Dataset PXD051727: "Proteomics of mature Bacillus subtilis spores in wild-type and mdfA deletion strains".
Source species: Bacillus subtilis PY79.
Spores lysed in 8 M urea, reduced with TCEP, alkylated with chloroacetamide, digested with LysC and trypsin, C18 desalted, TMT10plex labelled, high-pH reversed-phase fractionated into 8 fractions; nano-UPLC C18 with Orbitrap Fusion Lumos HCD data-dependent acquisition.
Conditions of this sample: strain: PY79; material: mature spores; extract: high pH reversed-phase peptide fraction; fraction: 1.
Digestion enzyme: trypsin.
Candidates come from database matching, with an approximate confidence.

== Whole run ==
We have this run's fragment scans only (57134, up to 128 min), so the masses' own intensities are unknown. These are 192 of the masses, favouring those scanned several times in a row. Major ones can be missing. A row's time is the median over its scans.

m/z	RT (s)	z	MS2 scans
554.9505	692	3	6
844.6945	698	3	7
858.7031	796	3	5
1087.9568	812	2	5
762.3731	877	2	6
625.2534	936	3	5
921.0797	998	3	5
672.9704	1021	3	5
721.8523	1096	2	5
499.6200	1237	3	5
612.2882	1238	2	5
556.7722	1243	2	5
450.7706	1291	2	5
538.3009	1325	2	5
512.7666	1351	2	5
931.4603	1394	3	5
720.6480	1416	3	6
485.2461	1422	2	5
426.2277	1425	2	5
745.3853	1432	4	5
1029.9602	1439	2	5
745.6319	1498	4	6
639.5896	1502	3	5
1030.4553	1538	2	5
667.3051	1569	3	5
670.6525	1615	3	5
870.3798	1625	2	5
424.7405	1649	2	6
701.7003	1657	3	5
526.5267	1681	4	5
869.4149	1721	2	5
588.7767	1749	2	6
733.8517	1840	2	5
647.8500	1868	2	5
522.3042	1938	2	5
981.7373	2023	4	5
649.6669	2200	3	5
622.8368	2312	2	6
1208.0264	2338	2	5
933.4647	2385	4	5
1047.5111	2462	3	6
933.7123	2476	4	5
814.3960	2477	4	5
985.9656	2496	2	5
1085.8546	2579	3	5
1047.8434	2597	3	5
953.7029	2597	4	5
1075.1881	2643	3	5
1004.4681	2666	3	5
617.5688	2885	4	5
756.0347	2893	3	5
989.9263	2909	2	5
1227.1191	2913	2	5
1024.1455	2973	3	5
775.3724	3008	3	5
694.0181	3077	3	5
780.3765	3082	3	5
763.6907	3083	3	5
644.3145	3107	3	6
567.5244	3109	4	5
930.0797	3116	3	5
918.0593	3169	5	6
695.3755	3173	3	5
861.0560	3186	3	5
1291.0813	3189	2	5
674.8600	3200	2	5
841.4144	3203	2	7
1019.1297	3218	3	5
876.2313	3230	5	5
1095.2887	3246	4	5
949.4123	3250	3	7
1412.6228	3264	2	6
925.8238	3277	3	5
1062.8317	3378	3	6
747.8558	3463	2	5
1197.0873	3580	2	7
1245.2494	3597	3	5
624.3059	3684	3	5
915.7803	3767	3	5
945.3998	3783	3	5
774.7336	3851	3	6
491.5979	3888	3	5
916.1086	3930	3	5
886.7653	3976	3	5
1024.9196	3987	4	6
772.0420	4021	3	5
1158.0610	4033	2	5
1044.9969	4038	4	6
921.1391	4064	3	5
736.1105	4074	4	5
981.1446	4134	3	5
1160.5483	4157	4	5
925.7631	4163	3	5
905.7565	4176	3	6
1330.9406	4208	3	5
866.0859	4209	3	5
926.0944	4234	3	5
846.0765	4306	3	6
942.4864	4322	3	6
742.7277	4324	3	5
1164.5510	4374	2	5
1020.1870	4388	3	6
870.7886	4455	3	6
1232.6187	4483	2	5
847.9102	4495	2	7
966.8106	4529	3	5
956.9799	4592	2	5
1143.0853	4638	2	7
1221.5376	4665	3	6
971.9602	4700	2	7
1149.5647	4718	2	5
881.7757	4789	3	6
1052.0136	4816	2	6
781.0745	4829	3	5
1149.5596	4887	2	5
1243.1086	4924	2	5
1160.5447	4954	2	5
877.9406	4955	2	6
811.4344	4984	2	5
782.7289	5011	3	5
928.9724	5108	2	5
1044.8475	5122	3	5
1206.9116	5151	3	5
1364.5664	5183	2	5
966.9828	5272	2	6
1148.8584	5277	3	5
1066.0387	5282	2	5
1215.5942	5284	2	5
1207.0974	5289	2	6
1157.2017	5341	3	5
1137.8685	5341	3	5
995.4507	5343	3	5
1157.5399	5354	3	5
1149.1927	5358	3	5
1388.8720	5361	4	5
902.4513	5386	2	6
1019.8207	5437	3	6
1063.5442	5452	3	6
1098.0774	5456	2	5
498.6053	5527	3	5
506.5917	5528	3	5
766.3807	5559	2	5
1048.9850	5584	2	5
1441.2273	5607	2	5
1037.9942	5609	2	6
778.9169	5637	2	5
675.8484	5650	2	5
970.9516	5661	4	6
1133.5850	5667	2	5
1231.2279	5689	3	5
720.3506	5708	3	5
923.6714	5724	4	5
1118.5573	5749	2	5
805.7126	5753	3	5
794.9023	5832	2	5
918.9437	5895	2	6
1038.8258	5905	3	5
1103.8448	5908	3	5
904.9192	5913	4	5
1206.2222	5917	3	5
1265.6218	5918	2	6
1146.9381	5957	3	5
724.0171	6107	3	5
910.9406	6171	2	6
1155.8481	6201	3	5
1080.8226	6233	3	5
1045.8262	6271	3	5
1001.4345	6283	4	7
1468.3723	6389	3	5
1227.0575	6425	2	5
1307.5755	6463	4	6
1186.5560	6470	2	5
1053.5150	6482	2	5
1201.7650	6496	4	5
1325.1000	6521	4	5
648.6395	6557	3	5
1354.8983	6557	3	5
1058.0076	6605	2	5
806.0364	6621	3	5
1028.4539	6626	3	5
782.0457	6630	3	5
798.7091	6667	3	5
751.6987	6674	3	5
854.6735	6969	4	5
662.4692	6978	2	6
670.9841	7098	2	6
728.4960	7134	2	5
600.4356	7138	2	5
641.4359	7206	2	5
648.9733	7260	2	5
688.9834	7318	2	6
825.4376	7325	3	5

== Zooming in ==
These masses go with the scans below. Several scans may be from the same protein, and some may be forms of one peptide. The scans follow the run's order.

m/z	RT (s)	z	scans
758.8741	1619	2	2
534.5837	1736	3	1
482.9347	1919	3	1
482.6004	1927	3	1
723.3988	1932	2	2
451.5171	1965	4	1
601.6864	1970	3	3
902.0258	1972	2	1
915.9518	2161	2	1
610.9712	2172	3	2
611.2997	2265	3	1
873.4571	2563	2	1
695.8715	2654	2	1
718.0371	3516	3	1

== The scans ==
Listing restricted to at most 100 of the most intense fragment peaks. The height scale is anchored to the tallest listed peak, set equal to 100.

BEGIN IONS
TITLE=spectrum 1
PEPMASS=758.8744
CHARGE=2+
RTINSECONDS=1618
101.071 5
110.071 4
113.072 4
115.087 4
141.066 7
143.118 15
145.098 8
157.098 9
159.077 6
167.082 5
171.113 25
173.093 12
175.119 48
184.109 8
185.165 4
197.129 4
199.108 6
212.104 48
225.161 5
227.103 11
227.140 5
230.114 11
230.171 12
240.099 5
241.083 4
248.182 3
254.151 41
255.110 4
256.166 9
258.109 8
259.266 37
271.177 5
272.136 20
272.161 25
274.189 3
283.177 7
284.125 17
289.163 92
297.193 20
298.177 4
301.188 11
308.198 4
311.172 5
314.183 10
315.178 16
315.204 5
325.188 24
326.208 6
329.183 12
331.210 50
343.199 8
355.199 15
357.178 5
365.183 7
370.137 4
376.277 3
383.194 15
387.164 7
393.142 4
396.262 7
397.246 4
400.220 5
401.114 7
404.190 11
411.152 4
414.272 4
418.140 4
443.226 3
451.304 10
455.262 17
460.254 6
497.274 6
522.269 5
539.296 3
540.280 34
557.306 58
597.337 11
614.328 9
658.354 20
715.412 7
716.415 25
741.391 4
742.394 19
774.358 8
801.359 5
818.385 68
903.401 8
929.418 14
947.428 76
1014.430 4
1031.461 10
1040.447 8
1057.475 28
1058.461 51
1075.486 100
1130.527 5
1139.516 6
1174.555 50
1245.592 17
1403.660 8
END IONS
Likeliest peptide: IGTAVQEC[Carbamidomethyl]TPEGVR
Assignment confidence: 99%
From: NADH dehydrogenase-like protein YumB (yumB, O05267)
Interpreted peaks: 1075.49 -> y9, 947.43 -> y8, 818.39 -> y7, 557.31 -> y5, 1058.46 -> y9-17, 1174.56 -> y10, 331.21 -> y3, 175.12 -> y1, 212.10 -> internal-GTA-18, 254.15 -> b3-18, 540.28 -> y5-17, 1057.48 -> y9-18, 171.11 -> b2, 272.16 -> b3, 325.19 -> b4-18, 658.35 -> y6, 284.13 -> internal-PEG, 1245.59 -> y11, 143.12 -> a2, 383.19 -> internal-PEGV, 929.42 -> y8-18, 329.18 -> internal-GTAV, 173.09 -> internal-TA, 227.10 -> internal-PE, 230.11 -> internal-GTA, 314.18 -> y3-17, 157.10 -> internal-GV, 145.10 -> internal-TA-28, 258.11 -> internal-QE, 343.20 -> b4, 1403.66 -> y13, 141.07 -> internal-GT-18, 159.08 -> internal-GT, 460.25 -> y4, 199.11 -> internal-TP, 400.22 -> internal-TAVQ, 101.07 -> imm(Q), 315.20 -> a4, 801.36 -> y7-17, 357.18 -> internal-VQE, 240.10 -> internal-QE-18, 418.14 -> internal-QEC[Carbamidomethyl], 539.30 -> y5-18, 274.19 -> y2, 443.23 -> y4-17

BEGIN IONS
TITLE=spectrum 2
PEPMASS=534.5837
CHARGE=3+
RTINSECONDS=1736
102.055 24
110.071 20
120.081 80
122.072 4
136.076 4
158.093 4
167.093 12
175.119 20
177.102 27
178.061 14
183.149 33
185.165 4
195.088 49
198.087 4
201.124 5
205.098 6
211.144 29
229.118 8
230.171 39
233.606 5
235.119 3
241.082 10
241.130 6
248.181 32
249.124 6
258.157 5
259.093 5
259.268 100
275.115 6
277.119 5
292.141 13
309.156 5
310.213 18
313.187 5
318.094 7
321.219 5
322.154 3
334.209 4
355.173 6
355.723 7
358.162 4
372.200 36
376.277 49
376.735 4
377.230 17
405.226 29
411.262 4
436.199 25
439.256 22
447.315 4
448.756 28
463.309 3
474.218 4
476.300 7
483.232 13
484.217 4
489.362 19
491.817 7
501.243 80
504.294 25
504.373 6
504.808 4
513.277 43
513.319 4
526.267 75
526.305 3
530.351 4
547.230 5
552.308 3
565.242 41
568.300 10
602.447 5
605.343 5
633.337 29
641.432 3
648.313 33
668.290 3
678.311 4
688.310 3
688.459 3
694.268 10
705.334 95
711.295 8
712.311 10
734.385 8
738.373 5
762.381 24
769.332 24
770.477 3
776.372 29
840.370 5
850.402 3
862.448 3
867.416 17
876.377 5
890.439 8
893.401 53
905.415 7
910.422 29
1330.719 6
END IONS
Likeliest peptide: GHPIVEEAGFENM[Oxidation]R
Assignment confidence: 99%
From: NADH dehydrogenase-like protein YumB (yumB, O05267)
Interpreted peaks: 705.33 -> y6-64, 501.24 -> y4-64, 120.08 -> imm(F), 195.09 -> b2, 565.24 -> y4, 372.20 -> y3-64, 648.31 -> y5-64, 776.37 -> y7-64, 405.23 -> b4, 633.34 -> b6, 436.20 -> y3, 504.29 -> b5, 102.06 -> imm(E), 769.33 -> y6, 762.38 -> b7, 439.26 -> internal-PIVE, 175.12 -> y1, 110.07 -> imm(H), 310.21 -> internal-PIV, 377.23 -> a4, 292.14 -> b3, 167.09 -> a2, 568.30 -> internal-PIVEE, 712.31 -> y5, 890.44 -> b9, 734.39 -> a7, 905.42 -> y8-64, 476.30 -> a5, 547.23 -> y4-18, 840.37 -> y7, 605.34 -> a6, 258.16 -> y2-64, 158.09 -> y1-17, 358.16 -> internal-VEE, 322.15 -> y2, 862.45 -> a9

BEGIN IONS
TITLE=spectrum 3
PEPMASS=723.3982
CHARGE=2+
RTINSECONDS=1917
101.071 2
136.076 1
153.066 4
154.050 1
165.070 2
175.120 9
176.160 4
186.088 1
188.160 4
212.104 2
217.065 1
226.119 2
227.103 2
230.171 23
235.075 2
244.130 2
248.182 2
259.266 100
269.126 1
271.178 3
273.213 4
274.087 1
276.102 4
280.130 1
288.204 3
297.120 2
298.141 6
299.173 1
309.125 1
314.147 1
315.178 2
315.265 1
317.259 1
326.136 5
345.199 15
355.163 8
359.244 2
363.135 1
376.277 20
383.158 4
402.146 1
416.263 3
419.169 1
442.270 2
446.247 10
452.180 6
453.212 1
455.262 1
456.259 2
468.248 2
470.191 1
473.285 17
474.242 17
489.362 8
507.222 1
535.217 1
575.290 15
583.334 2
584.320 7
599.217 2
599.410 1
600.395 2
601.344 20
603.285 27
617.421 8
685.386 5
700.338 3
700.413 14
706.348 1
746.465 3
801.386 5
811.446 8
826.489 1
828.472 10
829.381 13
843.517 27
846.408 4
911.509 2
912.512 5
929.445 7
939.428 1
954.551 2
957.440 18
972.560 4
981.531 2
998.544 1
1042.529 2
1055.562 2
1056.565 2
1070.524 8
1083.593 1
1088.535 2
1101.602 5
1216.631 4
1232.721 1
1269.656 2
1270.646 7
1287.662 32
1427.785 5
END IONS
Likeliest peptide: [TMT6plex]-DEEPEQIK[TMT6plex]
Assignment confidence: 99%
From: NADH dehydrogenase-like protein YumB (yumB, O05267)
Interpreted peaks: 603.29 -> b3, 843.52 -> y5, 230.17 -> tag ion, 376.28 -> y1, 957.44 -> b6, 474.24 -> b2, 345.20 -> b1, 575.29 -> a3, 829.38 -> b5, 446.25 -> a2, 355.16 -> internal-PEQ, 489.36 -> y2, 617.42 -> y3, 1070.52 -> b7, 929.45 -> a6, 1101.60 -> y7, 801.39 -> a5, 972.56 -> y6, 700.34 -> b4, 746.47 -> y4, 600.40 -> y3-17, 1042.53 -> a7, 101.07 -> imm(Q), 954.55 -> y6-18, 468.25 -> internal-PEQI, 1083.59 -> y7-18, 826.49 -> y5-17, 599.41 -> y3-18, 939.43 -> b6-18

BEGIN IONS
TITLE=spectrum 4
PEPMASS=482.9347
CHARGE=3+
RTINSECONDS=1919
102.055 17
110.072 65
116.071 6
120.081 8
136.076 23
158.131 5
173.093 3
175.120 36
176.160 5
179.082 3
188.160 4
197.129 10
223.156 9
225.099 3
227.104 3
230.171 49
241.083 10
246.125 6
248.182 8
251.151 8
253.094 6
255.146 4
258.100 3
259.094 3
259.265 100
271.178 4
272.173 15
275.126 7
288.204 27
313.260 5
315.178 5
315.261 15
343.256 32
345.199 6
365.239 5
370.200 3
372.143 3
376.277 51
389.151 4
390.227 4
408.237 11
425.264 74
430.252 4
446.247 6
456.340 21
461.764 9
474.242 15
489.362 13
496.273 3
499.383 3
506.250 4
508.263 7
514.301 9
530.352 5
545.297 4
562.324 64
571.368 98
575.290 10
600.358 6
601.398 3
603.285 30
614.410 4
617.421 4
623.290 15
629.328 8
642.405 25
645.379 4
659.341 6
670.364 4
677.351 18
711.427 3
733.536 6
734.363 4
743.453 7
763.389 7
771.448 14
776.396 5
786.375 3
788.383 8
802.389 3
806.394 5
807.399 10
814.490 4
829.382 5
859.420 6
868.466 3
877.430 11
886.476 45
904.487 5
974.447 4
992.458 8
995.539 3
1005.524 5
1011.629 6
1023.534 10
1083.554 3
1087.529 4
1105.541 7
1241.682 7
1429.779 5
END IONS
Likeliest peptide: [TMT6plex]-DEEPEQIK[TMT6plex] selected as M+1
Assignment confidence: 80%
From: NADH dehydrogenase-like protein YumB (yumB, O05267), if the peptide is right
Interpreted peaks: 376.28 -> y1, 230.17 -> tag ion, 603.29 -> b3, 102.06 -> imm(E), 474.24 -> b2, 489.36 -> y2, 575.29 -> a3, 345.20 -> b1, 446.25 -> a2, 829.38 -> b5, 617.42 -> y3

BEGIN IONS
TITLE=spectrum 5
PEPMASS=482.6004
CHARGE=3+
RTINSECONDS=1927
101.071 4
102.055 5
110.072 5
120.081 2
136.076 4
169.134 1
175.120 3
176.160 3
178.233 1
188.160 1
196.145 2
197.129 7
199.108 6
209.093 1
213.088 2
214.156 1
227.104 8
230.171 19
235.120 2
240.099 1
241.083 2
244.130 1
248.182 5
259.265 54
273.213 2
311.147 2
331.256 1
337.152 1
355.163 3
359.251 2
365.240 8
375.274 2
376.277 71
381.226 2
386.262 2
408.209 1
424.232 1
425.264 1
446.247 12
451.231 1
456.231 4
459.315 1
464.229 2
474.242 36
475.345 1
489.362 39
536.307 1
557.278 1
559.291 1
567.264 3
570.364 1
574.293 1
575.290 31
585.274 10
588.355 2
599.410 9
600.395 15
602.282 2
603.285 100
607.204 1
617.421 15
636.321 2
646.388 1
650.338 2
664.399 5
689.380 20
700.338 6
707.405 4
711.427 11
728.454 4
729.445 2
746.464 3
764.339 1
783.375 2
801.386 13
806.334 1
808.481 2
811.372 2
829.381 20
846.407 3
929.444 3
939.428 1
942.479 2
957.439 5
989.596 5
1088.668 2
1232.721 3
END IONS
Same neutral mass as scan 3, in a different charge state and at about the same time. Shared peaks include scan 3's b3, b4, b5, b6, y1, y2, y3 and y4.
Likeliest peptide: [TMT6plex]-DEEPEQIK[TMT6plex]
Assignment confidence: 99%
From: NADH dehydrogenase-like protein YumB (yumB, O05267)
Interpreted peaks: 603.29 -> b3, 376.28 -> y1, 489.36 -> y2, 474.24 -> b2, 575.29 -> a3, 829.38 -> b5, 230.17 -> tag ion, 617.42 -> y3, 600.40 -> y3-17, 801.39 -> a5, 446.25 -> a2, 585.27 -> b3-18, 599.41 -> y3-18, 227.10 -> internal-EP, 700.34 -> b4, 199.11 -> internal-EP-28, 957.44 -> b6, 102.06 -> imm(E), 101.07 -> imm(Q), 456.23 -> b2-18, 728.45 -> y4-18, 746.46 -> y4, 929.44 -> a6, 355.16 -> internal-PEQ, 359.25 -> y1-17, 811.37 -> b5-18, 939.43 -> b6-18, 337.15 -> internal-PEQ-18, 209.09 -> internal-EP-18

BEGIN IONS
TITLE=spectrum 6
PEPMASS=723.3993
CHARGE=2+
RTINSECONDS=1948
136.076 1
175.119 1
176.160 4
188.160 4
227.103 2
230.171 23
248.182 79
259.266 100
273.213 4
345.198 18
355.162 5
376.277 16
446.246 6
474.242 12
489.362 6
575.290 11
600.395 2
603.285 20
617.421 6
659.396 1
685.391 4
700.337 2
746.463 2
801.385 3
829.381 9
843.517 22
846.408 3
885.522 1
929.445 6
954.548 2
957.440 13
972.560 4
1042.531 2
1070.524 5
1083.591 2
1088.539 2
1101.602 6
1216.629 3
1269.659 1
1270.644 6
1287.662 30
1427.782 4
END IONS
Same precursor as scan 3. Recurring here: that scan's b7, y1, y2, y3, y4, y5, y6 and y7.
Likeliest peptide: [TMT6plex]-DEEPEQIK[TMT6plex]
Assignment confidence: 99%
From: NADH dehydrogenase-like protein YumB (yumB, O05267)
Interpreted peaks: 230.17 -> tag ion, 843.52 -> y5, 603.29 -> b3, 345.20 -> b1, 376.28 -> y1, 957.44 -> b6, 474.24 -> b2, 575.29 -> a3, 829.38 -> b5, 489.36 -> y2, 617.42 -> y3, 446.25 -> a2, 1101.60 -> y7, 929.45 -> a6, 1070.52 -> b7, 355.16 -> internal-PEQ, 972.56 -> y6, 801.39 -> a5, 746.46 -> y4, 600.40 -> y3-17, 700.34 -> b4, 1042.53 -> a7, 1083.59 -> y7-18, 954.55 -> y6-18

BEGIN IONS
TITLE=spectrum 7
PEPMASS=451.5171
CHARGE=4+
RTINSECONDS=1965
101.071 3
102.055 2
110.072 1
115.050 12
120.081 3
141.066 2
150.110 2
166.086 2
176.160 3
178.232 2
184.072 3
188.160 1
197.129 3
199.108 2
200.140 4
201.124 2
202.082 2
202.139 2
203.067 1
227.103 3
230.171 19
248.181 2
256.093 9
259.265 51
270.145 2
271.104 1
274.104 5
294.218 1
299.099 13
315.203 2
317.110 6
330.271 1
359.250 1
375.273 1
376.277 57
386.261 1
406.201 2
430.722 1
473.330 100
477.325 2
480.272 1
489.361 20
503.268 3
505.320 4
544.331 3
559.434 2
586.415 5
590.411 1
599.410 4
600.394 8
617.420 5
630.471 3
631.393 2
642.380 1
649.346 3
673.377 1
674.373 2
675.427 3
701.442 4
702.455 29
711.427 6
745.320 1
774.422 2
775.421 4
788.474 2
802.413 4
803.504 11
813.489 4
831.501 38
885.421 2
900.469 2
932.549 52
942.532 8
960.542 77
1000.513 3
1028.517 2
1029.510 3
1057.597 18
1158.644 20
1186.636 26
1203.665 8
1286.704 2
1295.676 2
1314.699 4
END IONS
Relative to scan 6, the neutral mass is about 357.26 Da heavier. Recurring here: that scan's y1, y2 and y3. Moved by the same mass: scan 6's b1 to 702.46 (b2 here), b2 to 831.50 (b3 here), b3 to 960.54 (b4 here), b4 to 1057.60 (b5 here), b5 to 1186.64 (b6 here).
Likeliest peptide: [TMT6plex]-K[TMT6plex]DEEPEQIK[TMT6plex]
Assignment confidence: 99%
From: NADH dehydrogenase-like protein YumB (yumB, O05267)
Interpreted peaks: 960.54 -> b4, 376.28 -> y1, 932.55 -> a4, 831.50 -> b3, 702.46 -> b2, 1186.64 -> b6, 1158.64 -> a6, 489.36 -> y2, 230.17 -> tag ion, 1057.60 -> b5, 803.50 -> a3, 942.53 -> b4-18, 600.39 -> y3-17, 617.42 -> y3, 1314.70 -> b7, 599.41 -> y3-18, 813.49 -> b3-18, 101.07 -> imm(Q), 227.10 -> internal-EP, 102.06 -> imm(E), 199.11 -> internal-EP-28, 1286.70 -> a7, 559.43 -> a1, 359.25 -> y1-17, 294.22 -> b1^2

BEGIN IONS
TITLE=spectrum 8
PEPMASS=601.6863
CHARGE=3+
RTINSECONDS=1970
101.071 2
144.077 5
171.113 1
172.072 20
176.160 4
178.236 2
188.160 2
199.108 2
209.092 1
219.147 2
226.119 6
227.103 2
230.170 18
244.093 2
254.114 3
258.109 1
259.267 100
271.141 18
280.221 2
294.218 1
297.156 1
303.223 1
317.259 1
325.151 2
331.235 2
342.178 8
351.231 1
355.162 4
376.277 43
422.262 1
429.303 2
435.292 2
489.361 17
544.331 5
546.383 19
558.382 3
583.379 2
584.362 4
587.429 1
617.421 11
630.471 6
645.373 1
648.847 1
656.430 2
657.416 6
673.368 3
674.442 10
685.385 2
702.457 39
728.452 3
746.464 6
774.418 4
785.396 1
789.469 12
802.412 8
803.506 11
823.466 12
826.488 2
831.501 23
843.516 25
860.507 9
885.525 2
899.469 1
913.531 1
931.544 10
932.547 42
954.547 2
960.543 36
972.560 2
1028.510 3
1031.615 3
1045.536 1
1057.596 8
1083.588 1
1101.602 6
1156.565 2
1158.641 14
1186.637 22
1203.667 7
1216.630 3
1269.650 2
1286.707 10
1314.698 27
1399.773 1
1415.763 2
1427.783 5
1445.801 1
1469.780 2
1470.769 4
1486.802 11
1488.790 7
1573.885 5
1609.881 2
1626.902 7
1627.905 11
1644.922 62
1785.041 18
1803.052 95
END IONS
The same neutral mass as scan 7, at another charge and at about the same time. Recurring here: scan 7's b3, b4, b5, b6, b7, y1, y2 and y3.
Likeliest peptide: [TMT6plex]-K[TMT6plex]DEEPEQIK[TMT6plex]
Assignment confidence: 99%
From: NADH dehydrogenase-like protein YumB (yumB, O05267)
Interpreted peaks: 1803.05 -> prec, 376.28 -> y1, 932.55 -> a4, 702.46 -> b2, 960.54 -> b4, 1314.70 -> b7, 843.52 -> y5, 831.50 -> b3, 1186.64 -> b6, 230.17 -> tag ion, 489.36 -> y2, 1158.64 -> a6, 803.51 -> a3, 617.42 -> y3, 1286.71 -> a7, 1057.60 -> b5, 746.46 -> y4, 1101.60 -> y7, 1427.78 -> b8, 355.16 -> internal-PEQ, 728.45 -> y4-18, 1216.63 -> y8, 972.56 -> y6, 954.55 -> y6-18, 101.07 -> imm(Q), 826.49 -> y5-17, 294.22 -> b1^2, 422.26 -> y5^2, 648.85 -> b7-18^2, 1083.59 -> y7-18, 587.43 -> b1

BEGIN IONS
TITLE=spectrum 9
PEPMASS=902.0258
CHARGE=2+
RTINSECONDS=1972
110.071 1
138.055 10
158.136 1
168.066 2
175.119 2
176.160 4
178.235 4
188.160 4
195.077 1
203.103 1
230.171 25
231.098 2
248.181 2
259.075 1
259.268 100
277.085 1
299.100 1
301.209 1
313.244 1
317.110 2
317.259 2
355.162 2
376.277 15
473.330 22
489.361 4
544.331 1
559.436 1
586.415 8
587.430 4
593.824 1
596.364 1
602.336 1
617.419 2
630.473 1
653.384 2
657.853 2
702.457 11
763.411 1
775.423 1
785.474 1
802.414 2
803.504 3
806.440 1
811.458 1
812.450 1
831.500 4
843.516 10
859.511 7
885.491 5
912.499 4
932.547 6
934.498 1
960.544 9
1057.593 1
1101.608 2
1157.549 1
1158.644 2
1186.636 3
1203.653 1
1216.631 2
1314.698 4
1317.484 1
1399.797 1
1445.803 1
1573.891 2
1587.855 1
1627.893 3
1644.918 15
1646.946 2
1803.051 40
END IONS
The same neutral mass as scan 8, at another charge and at about the same time. Shared peaks include scan 8's b6, b7, y1, y2, y3, y5, y7 and y8.
Likeliest peptide: [TMT6plex]-K[TMT6plex]DEEPEQIK[TMT6plex]
Assignment confidence: 99%
From: NADH dehydrogenase-like protein YumB (yumB, O05267)
Interpreted peaks: 1803.05 -> prec, 230.17 -> tag ion, 376.28 -> y1, 702.46 -> b2, 843.52 -> y5, 960.54 -> b4, 932.55 -> a4, 831.50 -> b3, 489.36 -> y2, 1314.70 -> b7, 587.43 -> b1, 803.50 -> a3, 1186.64 -> b6, 1216.63 -> y8, 617.42 -> y3, 657.85 -> b7^2, 1101.61 -> y7, 1158.64 -> a6, 355.16 -> internal-PEQ, 559.44 -> a1, 593.82 -> b6^2, 1057.59 -> b5

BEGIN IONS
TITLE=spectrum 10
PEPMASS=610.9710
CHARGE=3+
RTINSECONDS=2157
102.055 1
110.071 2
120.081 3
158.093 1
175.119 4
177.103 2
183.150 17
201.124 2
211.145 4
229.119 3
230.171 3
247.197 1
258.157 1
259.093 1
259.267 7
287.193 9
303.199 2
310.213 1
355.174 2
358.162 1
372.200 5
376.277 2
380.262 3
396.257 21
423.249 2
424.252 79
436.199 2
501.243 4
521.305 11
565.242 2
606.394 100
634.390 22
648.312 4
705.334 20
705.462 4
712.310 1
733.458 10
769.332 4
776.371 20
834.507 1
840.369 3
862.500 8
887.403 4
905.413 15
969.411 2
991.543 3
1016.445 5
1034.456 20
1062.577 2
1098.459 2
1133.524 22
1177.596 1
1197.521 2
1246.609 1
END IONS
Against scan 2, the neutral mass is about 229.16 Da heavier. Recurring here: that scan's y1, y3, y4, y5, y6 and y7. Moved by the same mass: that scan's b2 to 424.25, b3 to 521.31, b4 to 634.39, b5 to 733.46, b6 to 862.50.
Likeliest peptide: [TMT6plex]-GHPIVEEAGFENM[Oxidation]R
Assignment confidence: 99%
From: NADH dehydrogenase-like protein YumB (yumB, O05267)
Interpreted peaks: 606.39 -> a4, 424.25 -> b2, 1133.52 -> y10-64, 634.39 -> b4, 396.26 -> a2, 776.37 -> y7-64, 705.33 -> y6-64, 1034.46 -> y9-64, 183.15 -> internal-PI-28, 905.41 -> y8-64, 521.31 -> b3, 733.46 -> b5, 287.19 -> b1, 862.50 -> b6, 372.20 -> y3-64, 769.33 -> y6, 648.31 -> y5-64, 501.24 -> y4-64, 705.46 -> a5, 175.12 -> y1, 211.15 -> internal-PI, 120.08 -> imm(F), 840.37 -> y7, 991.54 -> b7, 230.17 -> tag ion, 229.12 -> internal-VE, 565.24 -> y4, 969.41 -> y8, 1098.46 -> y9, 436.20 -> y3, 110.07 -> imm(H), 201.12 -> internal-VE-28, 1062.58 -> b8, 1197.52 -> y10, 1246.61 -> y11-64, 834.51 -> a6, 712.31 -> y5, 358.16 -> internal-VEE, 258.16 -> y2-64, 158.09 -> y1-17, 310.21 -> internal-PIV, 102.06 -> imm(E), 259.09 -> internal-EE

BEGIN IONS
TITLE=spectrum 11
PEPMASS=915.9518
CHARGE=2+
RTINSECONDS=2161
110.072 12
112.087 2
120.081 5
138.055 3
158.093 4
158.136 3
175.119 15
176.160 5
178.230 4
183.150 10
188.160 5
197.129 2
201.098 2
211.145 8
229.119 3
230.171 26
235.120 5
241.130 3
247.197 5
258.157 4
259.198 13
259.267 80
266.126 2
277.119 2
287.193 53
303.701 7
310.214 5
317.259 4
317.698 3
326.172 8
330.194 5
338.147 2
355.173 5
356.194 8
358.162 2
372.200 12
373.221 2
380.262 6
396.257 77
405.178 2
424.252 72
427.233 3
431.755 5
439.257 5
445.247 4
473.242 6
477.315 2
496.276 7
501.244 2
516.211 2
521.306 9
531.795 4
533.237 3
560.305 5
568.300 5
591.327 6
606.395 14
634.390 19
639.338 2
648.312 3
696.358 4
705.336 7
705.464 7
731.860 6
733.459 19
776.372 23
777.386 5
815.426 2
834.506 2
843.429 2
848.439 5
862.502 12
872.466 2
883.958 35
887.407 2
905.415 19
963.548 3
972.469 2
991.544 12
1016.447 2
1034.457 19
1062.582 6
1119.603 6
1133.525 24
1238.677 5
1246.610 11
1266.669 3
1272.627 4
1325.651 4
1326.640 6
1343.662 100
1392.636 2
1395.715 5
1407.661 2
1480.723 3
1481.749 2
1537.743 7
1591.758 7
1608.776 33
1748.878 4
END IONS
Same neutral mass as scan 10, in a different charge state and at about the same time. The peaks in common include that scan's b2, b3, b4, b5, b6, b7, b8 and y1.
Likeliest peptide: [TMT6plex]-GHPIVEEAGFENM[Oxidation]R
Assignment confidence: 99%
From: NADH dehydrogenase-like protein YumB (yumB, O05267)
Interpreted peaks: 1343.66 -> y12-64, 396.26 -> a2, 424.25 -> b2, 287.19 -> b1, 883.96 -> prec-64^2, 230.17 -> tag ion, 1133.53 -> y10-64, 776.37 -> y7-64, 634.39 -> b4, 1034.46 -> y9-64, 905.42 -> y8-64, 733.46 -> b5, 175.12 -> y1, 606.40 -> a4, 259.20 -> a1, 110.07 -> imm(H), 862.50 -> b6, 991.54 -> b7, 372.20 -> y3-64, 1246.61 -> y11-64, 521.31 -> b3, 705.34 -> y6-64, 496.28 -> b7^2, 705.46 -> a5, 1119.60 -> b9, 1062.58 -> b8, 439.26 -> internal-PIVE, 560.31 -> b9^2, 1238.68 -> a10, 310.21 -> internal-PIV, 120.08 -> imm(F), 568.30 -> internal-PIVEE, 1395.72 -> b11, 158.09 -> y1-17, 531.80 -> b8^2, 258.16 -> y2-64, 648.31 -> y5-64, 963.55 -> a7, 1480.72 -> y13-64, 1266.67 -> b10, 112.09 -> imm(R-17), 1407.66 -> y12, 501.24 -> y4-64, 639.34 -> internal-PIVEEA, 834.51 -> a6, 405.18 -> internal-EAGF, 358.16 -> internal-VEE

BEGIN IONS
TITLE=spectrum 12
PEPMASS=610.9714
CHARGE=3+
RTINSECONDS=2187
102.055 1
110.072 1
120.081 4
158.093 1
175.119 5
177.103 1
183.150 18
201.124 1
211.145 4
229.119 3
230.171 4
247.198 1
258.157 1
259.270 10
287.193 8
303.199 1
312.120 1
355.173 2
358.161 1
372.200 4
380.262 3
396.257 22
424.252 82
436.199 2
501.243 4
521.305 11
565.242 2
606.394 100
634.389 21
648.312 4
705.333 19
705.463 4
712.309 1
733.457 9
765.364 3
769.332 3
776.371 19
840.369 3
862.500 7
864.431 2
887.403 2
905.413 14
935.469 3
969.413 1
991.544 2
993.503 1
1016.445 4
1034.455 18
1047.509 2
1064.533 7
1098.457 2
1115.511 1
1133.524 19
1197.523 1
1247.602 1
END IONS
The same precursor as scan 10 and at about the same time. Recurring here: that scan's y3, y4, y5, y6, y7, y8, y9 and y10.
Likeliest peptide: [TMT6plex]-GHPIVEEAGFENM[Oxidation]R
Assignment confidence: 99%
From: NADH dehydrogenase-like protein YumB (yumB, O05267)
Interpreted peaks: 606.39 -> a4, 424.25 -> b2, 396.26 -> a2, 634.39 -> b4, 1133.52 -> y10-64, 705.33 -> y6-64, 776.37 -> y7-64, 1034.46 -> y9-64, 905.41 -> y8-64, 521.31 -> b3, 733.46 -> b5, 287.19 -> b1, 862.50 -> b6, 175.12 -> y1, 501.24 -> y4-64, 372.20 -> y3-64, 648.31 -> y5-64, 230.17 -> tag ion, 705.46 -> a5, 120.08 -> imm(F), 840.37 -> y7, 769.33 -> y6, 991.54 -> b7, 565.24 -> y4, 1098.46 -> y9, 436.20 -> y3, 712.31 -> y5, 969.41 -> y8, 110.07 -> imm(H), 1197.52 -> y10, 358.16 -> internal-VEE, 158.09 -> y1-17, 102.06 -> imm(E), 258.16 -> y2-64

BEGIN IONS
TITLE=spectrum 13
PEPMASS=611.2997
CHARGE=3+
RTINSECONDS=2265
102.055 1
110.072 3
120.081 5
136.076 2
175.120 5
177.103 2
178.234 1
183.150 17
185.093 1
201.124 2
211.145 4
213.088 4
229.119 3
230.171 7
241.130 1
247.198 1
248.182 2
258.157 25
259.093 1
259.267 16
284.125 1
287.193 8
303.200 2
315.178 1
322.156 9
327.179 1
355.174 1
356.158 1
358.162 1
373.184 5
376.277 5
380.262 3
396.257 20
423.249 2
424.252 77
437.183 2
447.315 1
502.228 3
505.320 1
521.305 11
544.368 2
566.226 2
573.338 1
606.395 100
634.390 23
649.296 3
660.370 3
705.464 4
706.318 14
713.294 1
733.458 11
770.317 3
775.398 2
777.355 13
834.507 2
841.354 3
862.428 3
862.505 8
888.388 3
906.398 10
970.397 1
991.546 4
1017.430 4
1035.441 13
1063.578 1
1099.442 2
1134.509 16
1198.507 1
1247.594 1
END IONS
Against scan 12, the neutral mass is about 0.98 Da heavier. Shared peaks include that scan's b1, b2, b3, b4, b5, b6, b7 and y1. Moved by the same mass: scan 12's y3 to 437.18, y4 to 566.23, y5 to 713.29, y6 to 770.32, y7 to 841.35.
Likeliest peptide: [TMT6plex]-GHPIVEEAGFEN[Deamidated]M[Oxidation]R
Assignment confidence: 99%
From: NADH dehydrogenase-like protein YumB (yumB, O05267)
Interpreted peaks: 606.40 -> a4, 424.25 -> b2, 258.16 -> y2-64, 634.39 -> b4, 396.26 -> a2, 1134.51 -> y10-64, 706.32 -> y6-64, 777.36 -> y7-64, 1035.44 -> y9-64, 733.46 -> b5, 521.31 -> b3, 906.40 -> y8-64, 322.16 -> y2, 862.51 -> b6, 287.19 -> b1, 230.17 -> tag ion, 175.12 -> y1, 120.08 -> imm(F), 373.18 -> y3-64, 705.46 -> a5, 991.55 -> b7, 770.32 -> y6, 649.30 -> y5-64, 110.07 -> imm(H), 841.35 -> y7, 502.23 -> y4-64, 437.18 -> y3, 566.23 -> y4, 834.51 -> a6, 1099.44 -> y9, 358.16 -> internal-VEE, 102.06 -> imm(E), 1198.51 -> y10, 970.40 -> y8, 1247.59 -> y11-64, 713.29 -> y5

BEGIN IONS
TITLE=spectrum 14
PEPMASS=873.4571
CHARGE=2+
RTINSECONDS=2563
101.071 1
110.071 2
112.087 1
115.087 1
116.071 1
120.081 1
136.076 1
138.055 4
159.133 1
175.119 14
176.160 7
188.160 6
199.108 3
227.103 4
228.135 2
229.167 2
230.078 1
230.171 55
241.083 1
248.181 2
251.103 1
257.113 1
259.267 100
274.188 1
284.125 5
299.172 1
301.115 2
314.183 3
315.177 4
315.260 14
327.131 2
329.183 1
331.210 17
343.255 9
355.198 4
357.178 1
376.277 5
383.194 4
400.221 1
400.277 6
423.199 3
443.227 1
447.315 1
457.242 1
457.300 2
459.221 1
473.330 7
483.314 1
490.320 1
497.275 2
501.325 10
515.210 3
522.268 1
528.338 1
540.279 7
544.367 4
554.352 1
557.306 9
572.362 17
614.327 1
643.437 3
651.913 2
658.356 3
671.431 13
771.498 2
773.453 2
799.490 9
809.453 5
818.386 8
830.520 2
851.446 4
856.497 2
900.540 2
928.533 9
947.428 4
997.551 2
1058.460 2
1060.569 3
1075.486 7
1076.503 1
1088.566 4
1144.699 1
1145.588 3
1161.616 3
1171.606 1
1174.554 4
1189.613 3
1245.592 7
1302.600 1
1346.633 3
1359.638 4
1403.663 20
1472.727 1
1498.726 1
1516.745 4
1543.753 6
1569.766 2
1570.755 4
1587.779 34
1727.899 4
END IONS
Against scan 1, the neutral mass is about 229.17 Da heavier. Recurring here: that scan's y5, y6, y7, y8, y9, y10, y11 and y13. Shifted by that mass: scan 1's b2 to 400.28, b3 to 501.33, b4 to 572.36.
Likeliest peptide: [TMT6plex]-IGTAVQEC[Carbamidomethyl]TPEGVR
Assignment confidence: 99%
From: NADH dehydrogenase-like protein YumB (yumB, O05267)
Interpreted peaks: 230.17 -> tag ion, 1403.66 -> y13, 572.36 -> b4, 331.21 -> y3, 315.26 -> a1, 175.12 -> y1, 671.43 -> b5, 501.33 -> b3, 799.49 -> b6, 557.31 -> y5, 343.26 -> b1, 928.53 -> b7, 818.39 -> y7, 1075.49 -> y9, 540.28 -> y5-17, 1245.59 -> y11, 473.33 -> a3, 400.28 -> b2, 284.13 -> internal-PEG, 1174.55 -> y10, 1088.57 -> b8, 947.43 -> y8, 544.37 -> a4, 383.19 -> internal-PEGV, 1060.57 -> a8, 643.44 -> a5, 1189.61 -> b9, 1346.63 -> y12, 1161.62 -> a9, 314.18 -> y3-17, 658.36 -> y6, 1058.46 -> y9-17, 771.50 -> a6, 900.54 -> a7, 400.22 -> internal-TAVQ, 357.18 -> internal-VQE, 101.07 -> imm(Q), 112.09 -> imm(R-17), 1472.73 -> b12, 274.19 -> y2, 443.23 -> y4-17, 1171.61 -> b9-18, 554.35 -> b4-18, 299.17 -> internal-AVQ, 329.18 -> internal-GTAV, 483.31 -> b3-18

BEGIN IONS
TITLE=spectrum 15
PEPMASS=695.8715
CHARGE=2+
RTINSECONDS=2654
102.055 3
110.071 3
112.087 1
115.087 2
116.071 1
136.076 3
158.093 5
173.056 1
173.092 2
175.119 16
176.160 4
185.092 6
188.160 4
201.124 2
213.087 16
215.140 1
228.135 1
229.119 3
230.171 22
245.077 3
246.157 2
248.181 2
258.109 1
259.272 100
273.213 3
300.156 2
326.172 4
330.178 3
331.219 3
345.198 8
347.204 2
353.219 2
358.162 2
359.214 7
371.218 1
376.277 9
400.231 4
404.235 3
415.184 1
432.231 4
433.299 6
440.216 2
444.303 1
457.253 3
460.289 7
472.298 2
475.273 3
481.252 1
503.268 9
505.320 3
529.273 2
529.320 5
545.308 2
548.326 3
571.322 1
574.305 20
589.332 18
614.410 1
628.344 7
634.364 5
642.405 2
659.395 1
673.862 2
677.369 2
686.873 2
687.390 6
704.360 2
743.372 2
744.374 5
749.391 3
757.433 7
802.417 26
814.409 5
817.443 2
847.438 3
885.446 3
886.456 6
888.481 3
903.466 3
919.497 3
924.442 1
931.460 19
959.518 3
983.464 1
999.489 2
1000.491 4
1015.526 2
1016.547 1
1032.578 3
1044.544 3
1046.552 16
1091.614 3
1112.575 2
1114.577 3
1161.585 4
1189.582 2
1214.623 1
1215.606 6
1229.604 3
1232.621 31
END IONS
Likeliest peptide: [TMT6plex]-DSAAIDEITAR
Assignment confidence: 99%
From: 2,3-dihydro-2,3-dihydroxybenzoate dehydrogenase (dhbA, P39071)
Interpreted peaks: 802.42 -> b6, 230.17 -> tag ion, 574.31 -> b4, 931.46 -> b7, 589.33 -> y5, 175.12 -> y1, 1046.55 -> y10, 503.27 -> b3, 345.20 -> b1, 460.29 -> y4, 687.39 -> b5, 158.09 -> y1-17, 432.23 -> b2, 903.47 -> a7, 888.48 -> y8, 330.18 -> y3-17, 475.27 -> a3, 404.24 -> a2, 959.52 -> y9, 1044.54 -> b8, 102.06 -> imm(E), 358.16 -> internal-IDE, 704.36 -> y6, 246.16 -> y2, 300.16 -> internal-AID, 817.44 -> y7, 347.20 -> y3, 686.87 -> prec-18^2, 1016.55 -> a8, 571.32 -> y5-18, 112.09 -> imm(R-17), 659.40 -> a5

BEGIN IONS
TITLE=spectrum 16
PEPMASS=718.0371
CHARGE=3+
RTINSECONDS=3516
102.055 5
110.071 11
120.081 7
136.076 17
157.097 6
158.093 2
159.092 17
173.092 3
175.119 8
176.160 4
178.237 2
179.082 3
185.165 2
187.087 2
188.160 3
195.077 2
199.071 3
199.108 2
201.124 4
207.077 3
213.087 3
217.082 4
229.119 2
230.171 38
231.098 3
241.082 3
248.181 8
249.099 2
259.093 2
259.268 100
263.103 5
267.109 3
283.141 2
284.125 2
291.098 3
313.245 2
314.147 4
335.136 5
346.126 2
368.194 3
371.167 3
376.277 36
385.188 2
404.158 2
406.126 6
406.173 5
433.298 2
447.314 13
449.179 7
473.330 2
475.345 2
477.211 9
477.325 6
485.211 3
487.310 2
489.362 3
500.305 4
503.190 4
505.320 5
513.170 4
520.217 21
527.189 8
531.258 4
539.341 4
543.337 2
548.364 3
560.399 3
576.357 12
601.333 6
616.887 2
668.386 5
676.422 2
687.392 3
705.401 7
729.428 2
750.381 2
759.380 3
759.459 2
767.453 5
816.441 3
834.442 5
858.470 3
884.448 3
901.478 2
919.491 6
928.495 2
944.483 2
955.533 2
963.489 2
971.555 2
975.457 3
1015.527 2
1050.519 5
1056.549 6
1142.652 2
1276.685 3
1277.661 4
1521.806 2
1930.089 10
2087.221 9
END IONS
Likeliest peptide: EHIELQFATYNTEAEK[TMT6plex]
Assignment confidence: 65%
From: NADH dehydrogenase-like protein YumB (yumB, O05267), if the peptide is right
Interpreted peaks: 230.17 -> tag ion, 376.28 -> y1, 136.08 -> imm(Y), 576.36 -> y3, 110.07 -> imm(H), 120.08 -> imm(F), 705.40 -> y4, 505.32 -> y2, 102.06 -> a1, 267.11 -> b2, 687.39 -> y4-18, 249.10 -> b2-18, 750.38 -> b6, 487.31 -> y2-18

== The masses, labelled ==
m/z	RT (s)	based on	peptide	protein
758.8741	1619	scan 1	IGTAVQEC[Carbamidomethyl]TPEGVR	yumB
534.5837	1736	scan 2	GHPIVEEAGFENM[Oxidation]R	yumB
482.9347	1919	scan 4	[TMT6plex]-DEEPEQIK[TMT6plex] selected as M+1 (uncertain)	yumB, if the peptide is right
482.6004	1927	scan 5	[TMT6plex]-DEEPEQIK[TMT6plex]	yumB
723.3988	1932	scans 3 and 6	[TMT6plex]-DEEPEQIK[TMT6plex]	yumB
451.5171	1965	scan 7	[TMT6plex]-K[TMT6plex]DEEPEQIK[TMT6plex]	yumB
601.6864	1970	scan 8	[TMT6plex]-K[TMT6plex]DEEPEQIK[TMT6plex]	yumB
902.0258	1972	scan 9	[TMT6plex]-K[TMT6plex]DEEPEQIK[TMT6plex]	yumB
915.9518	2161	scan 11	[TMT6plex]-GHPIVEEAGFENM[Oxidation]R	yumB
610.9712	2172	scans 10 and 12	[TMT6plex]-GHPIVEEAGFENM[Oxidation]R	yumB
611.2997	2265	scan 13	[TMT6plex]-GHPIVEEAGFEN[Deamidated]M[Oxidation]R	yumB
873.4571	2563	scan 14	[TMT6plex]-IGTAVQEC[Carbamidomethyl]TPEGVR	yumB
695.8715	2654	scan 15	[TMT6plex]-DSAAIDEITAR	dhbA
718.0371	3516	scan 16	EHIELQFATYNTEAEK[TMT6plex] (uncertain)	yumB, if the peptide is right

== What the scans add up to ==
- Scans 1, 2, 3, 5, 6, 7, 8, 9, 10, 11, 12, 13 and 14: 4 peptides of NADH dehydrogenase-like protein YumB (yumB, O05267). These scans cover residues 231-244, 248-256 and 268-281 of its 406 residues. Scans 4 and 16 may belong here too.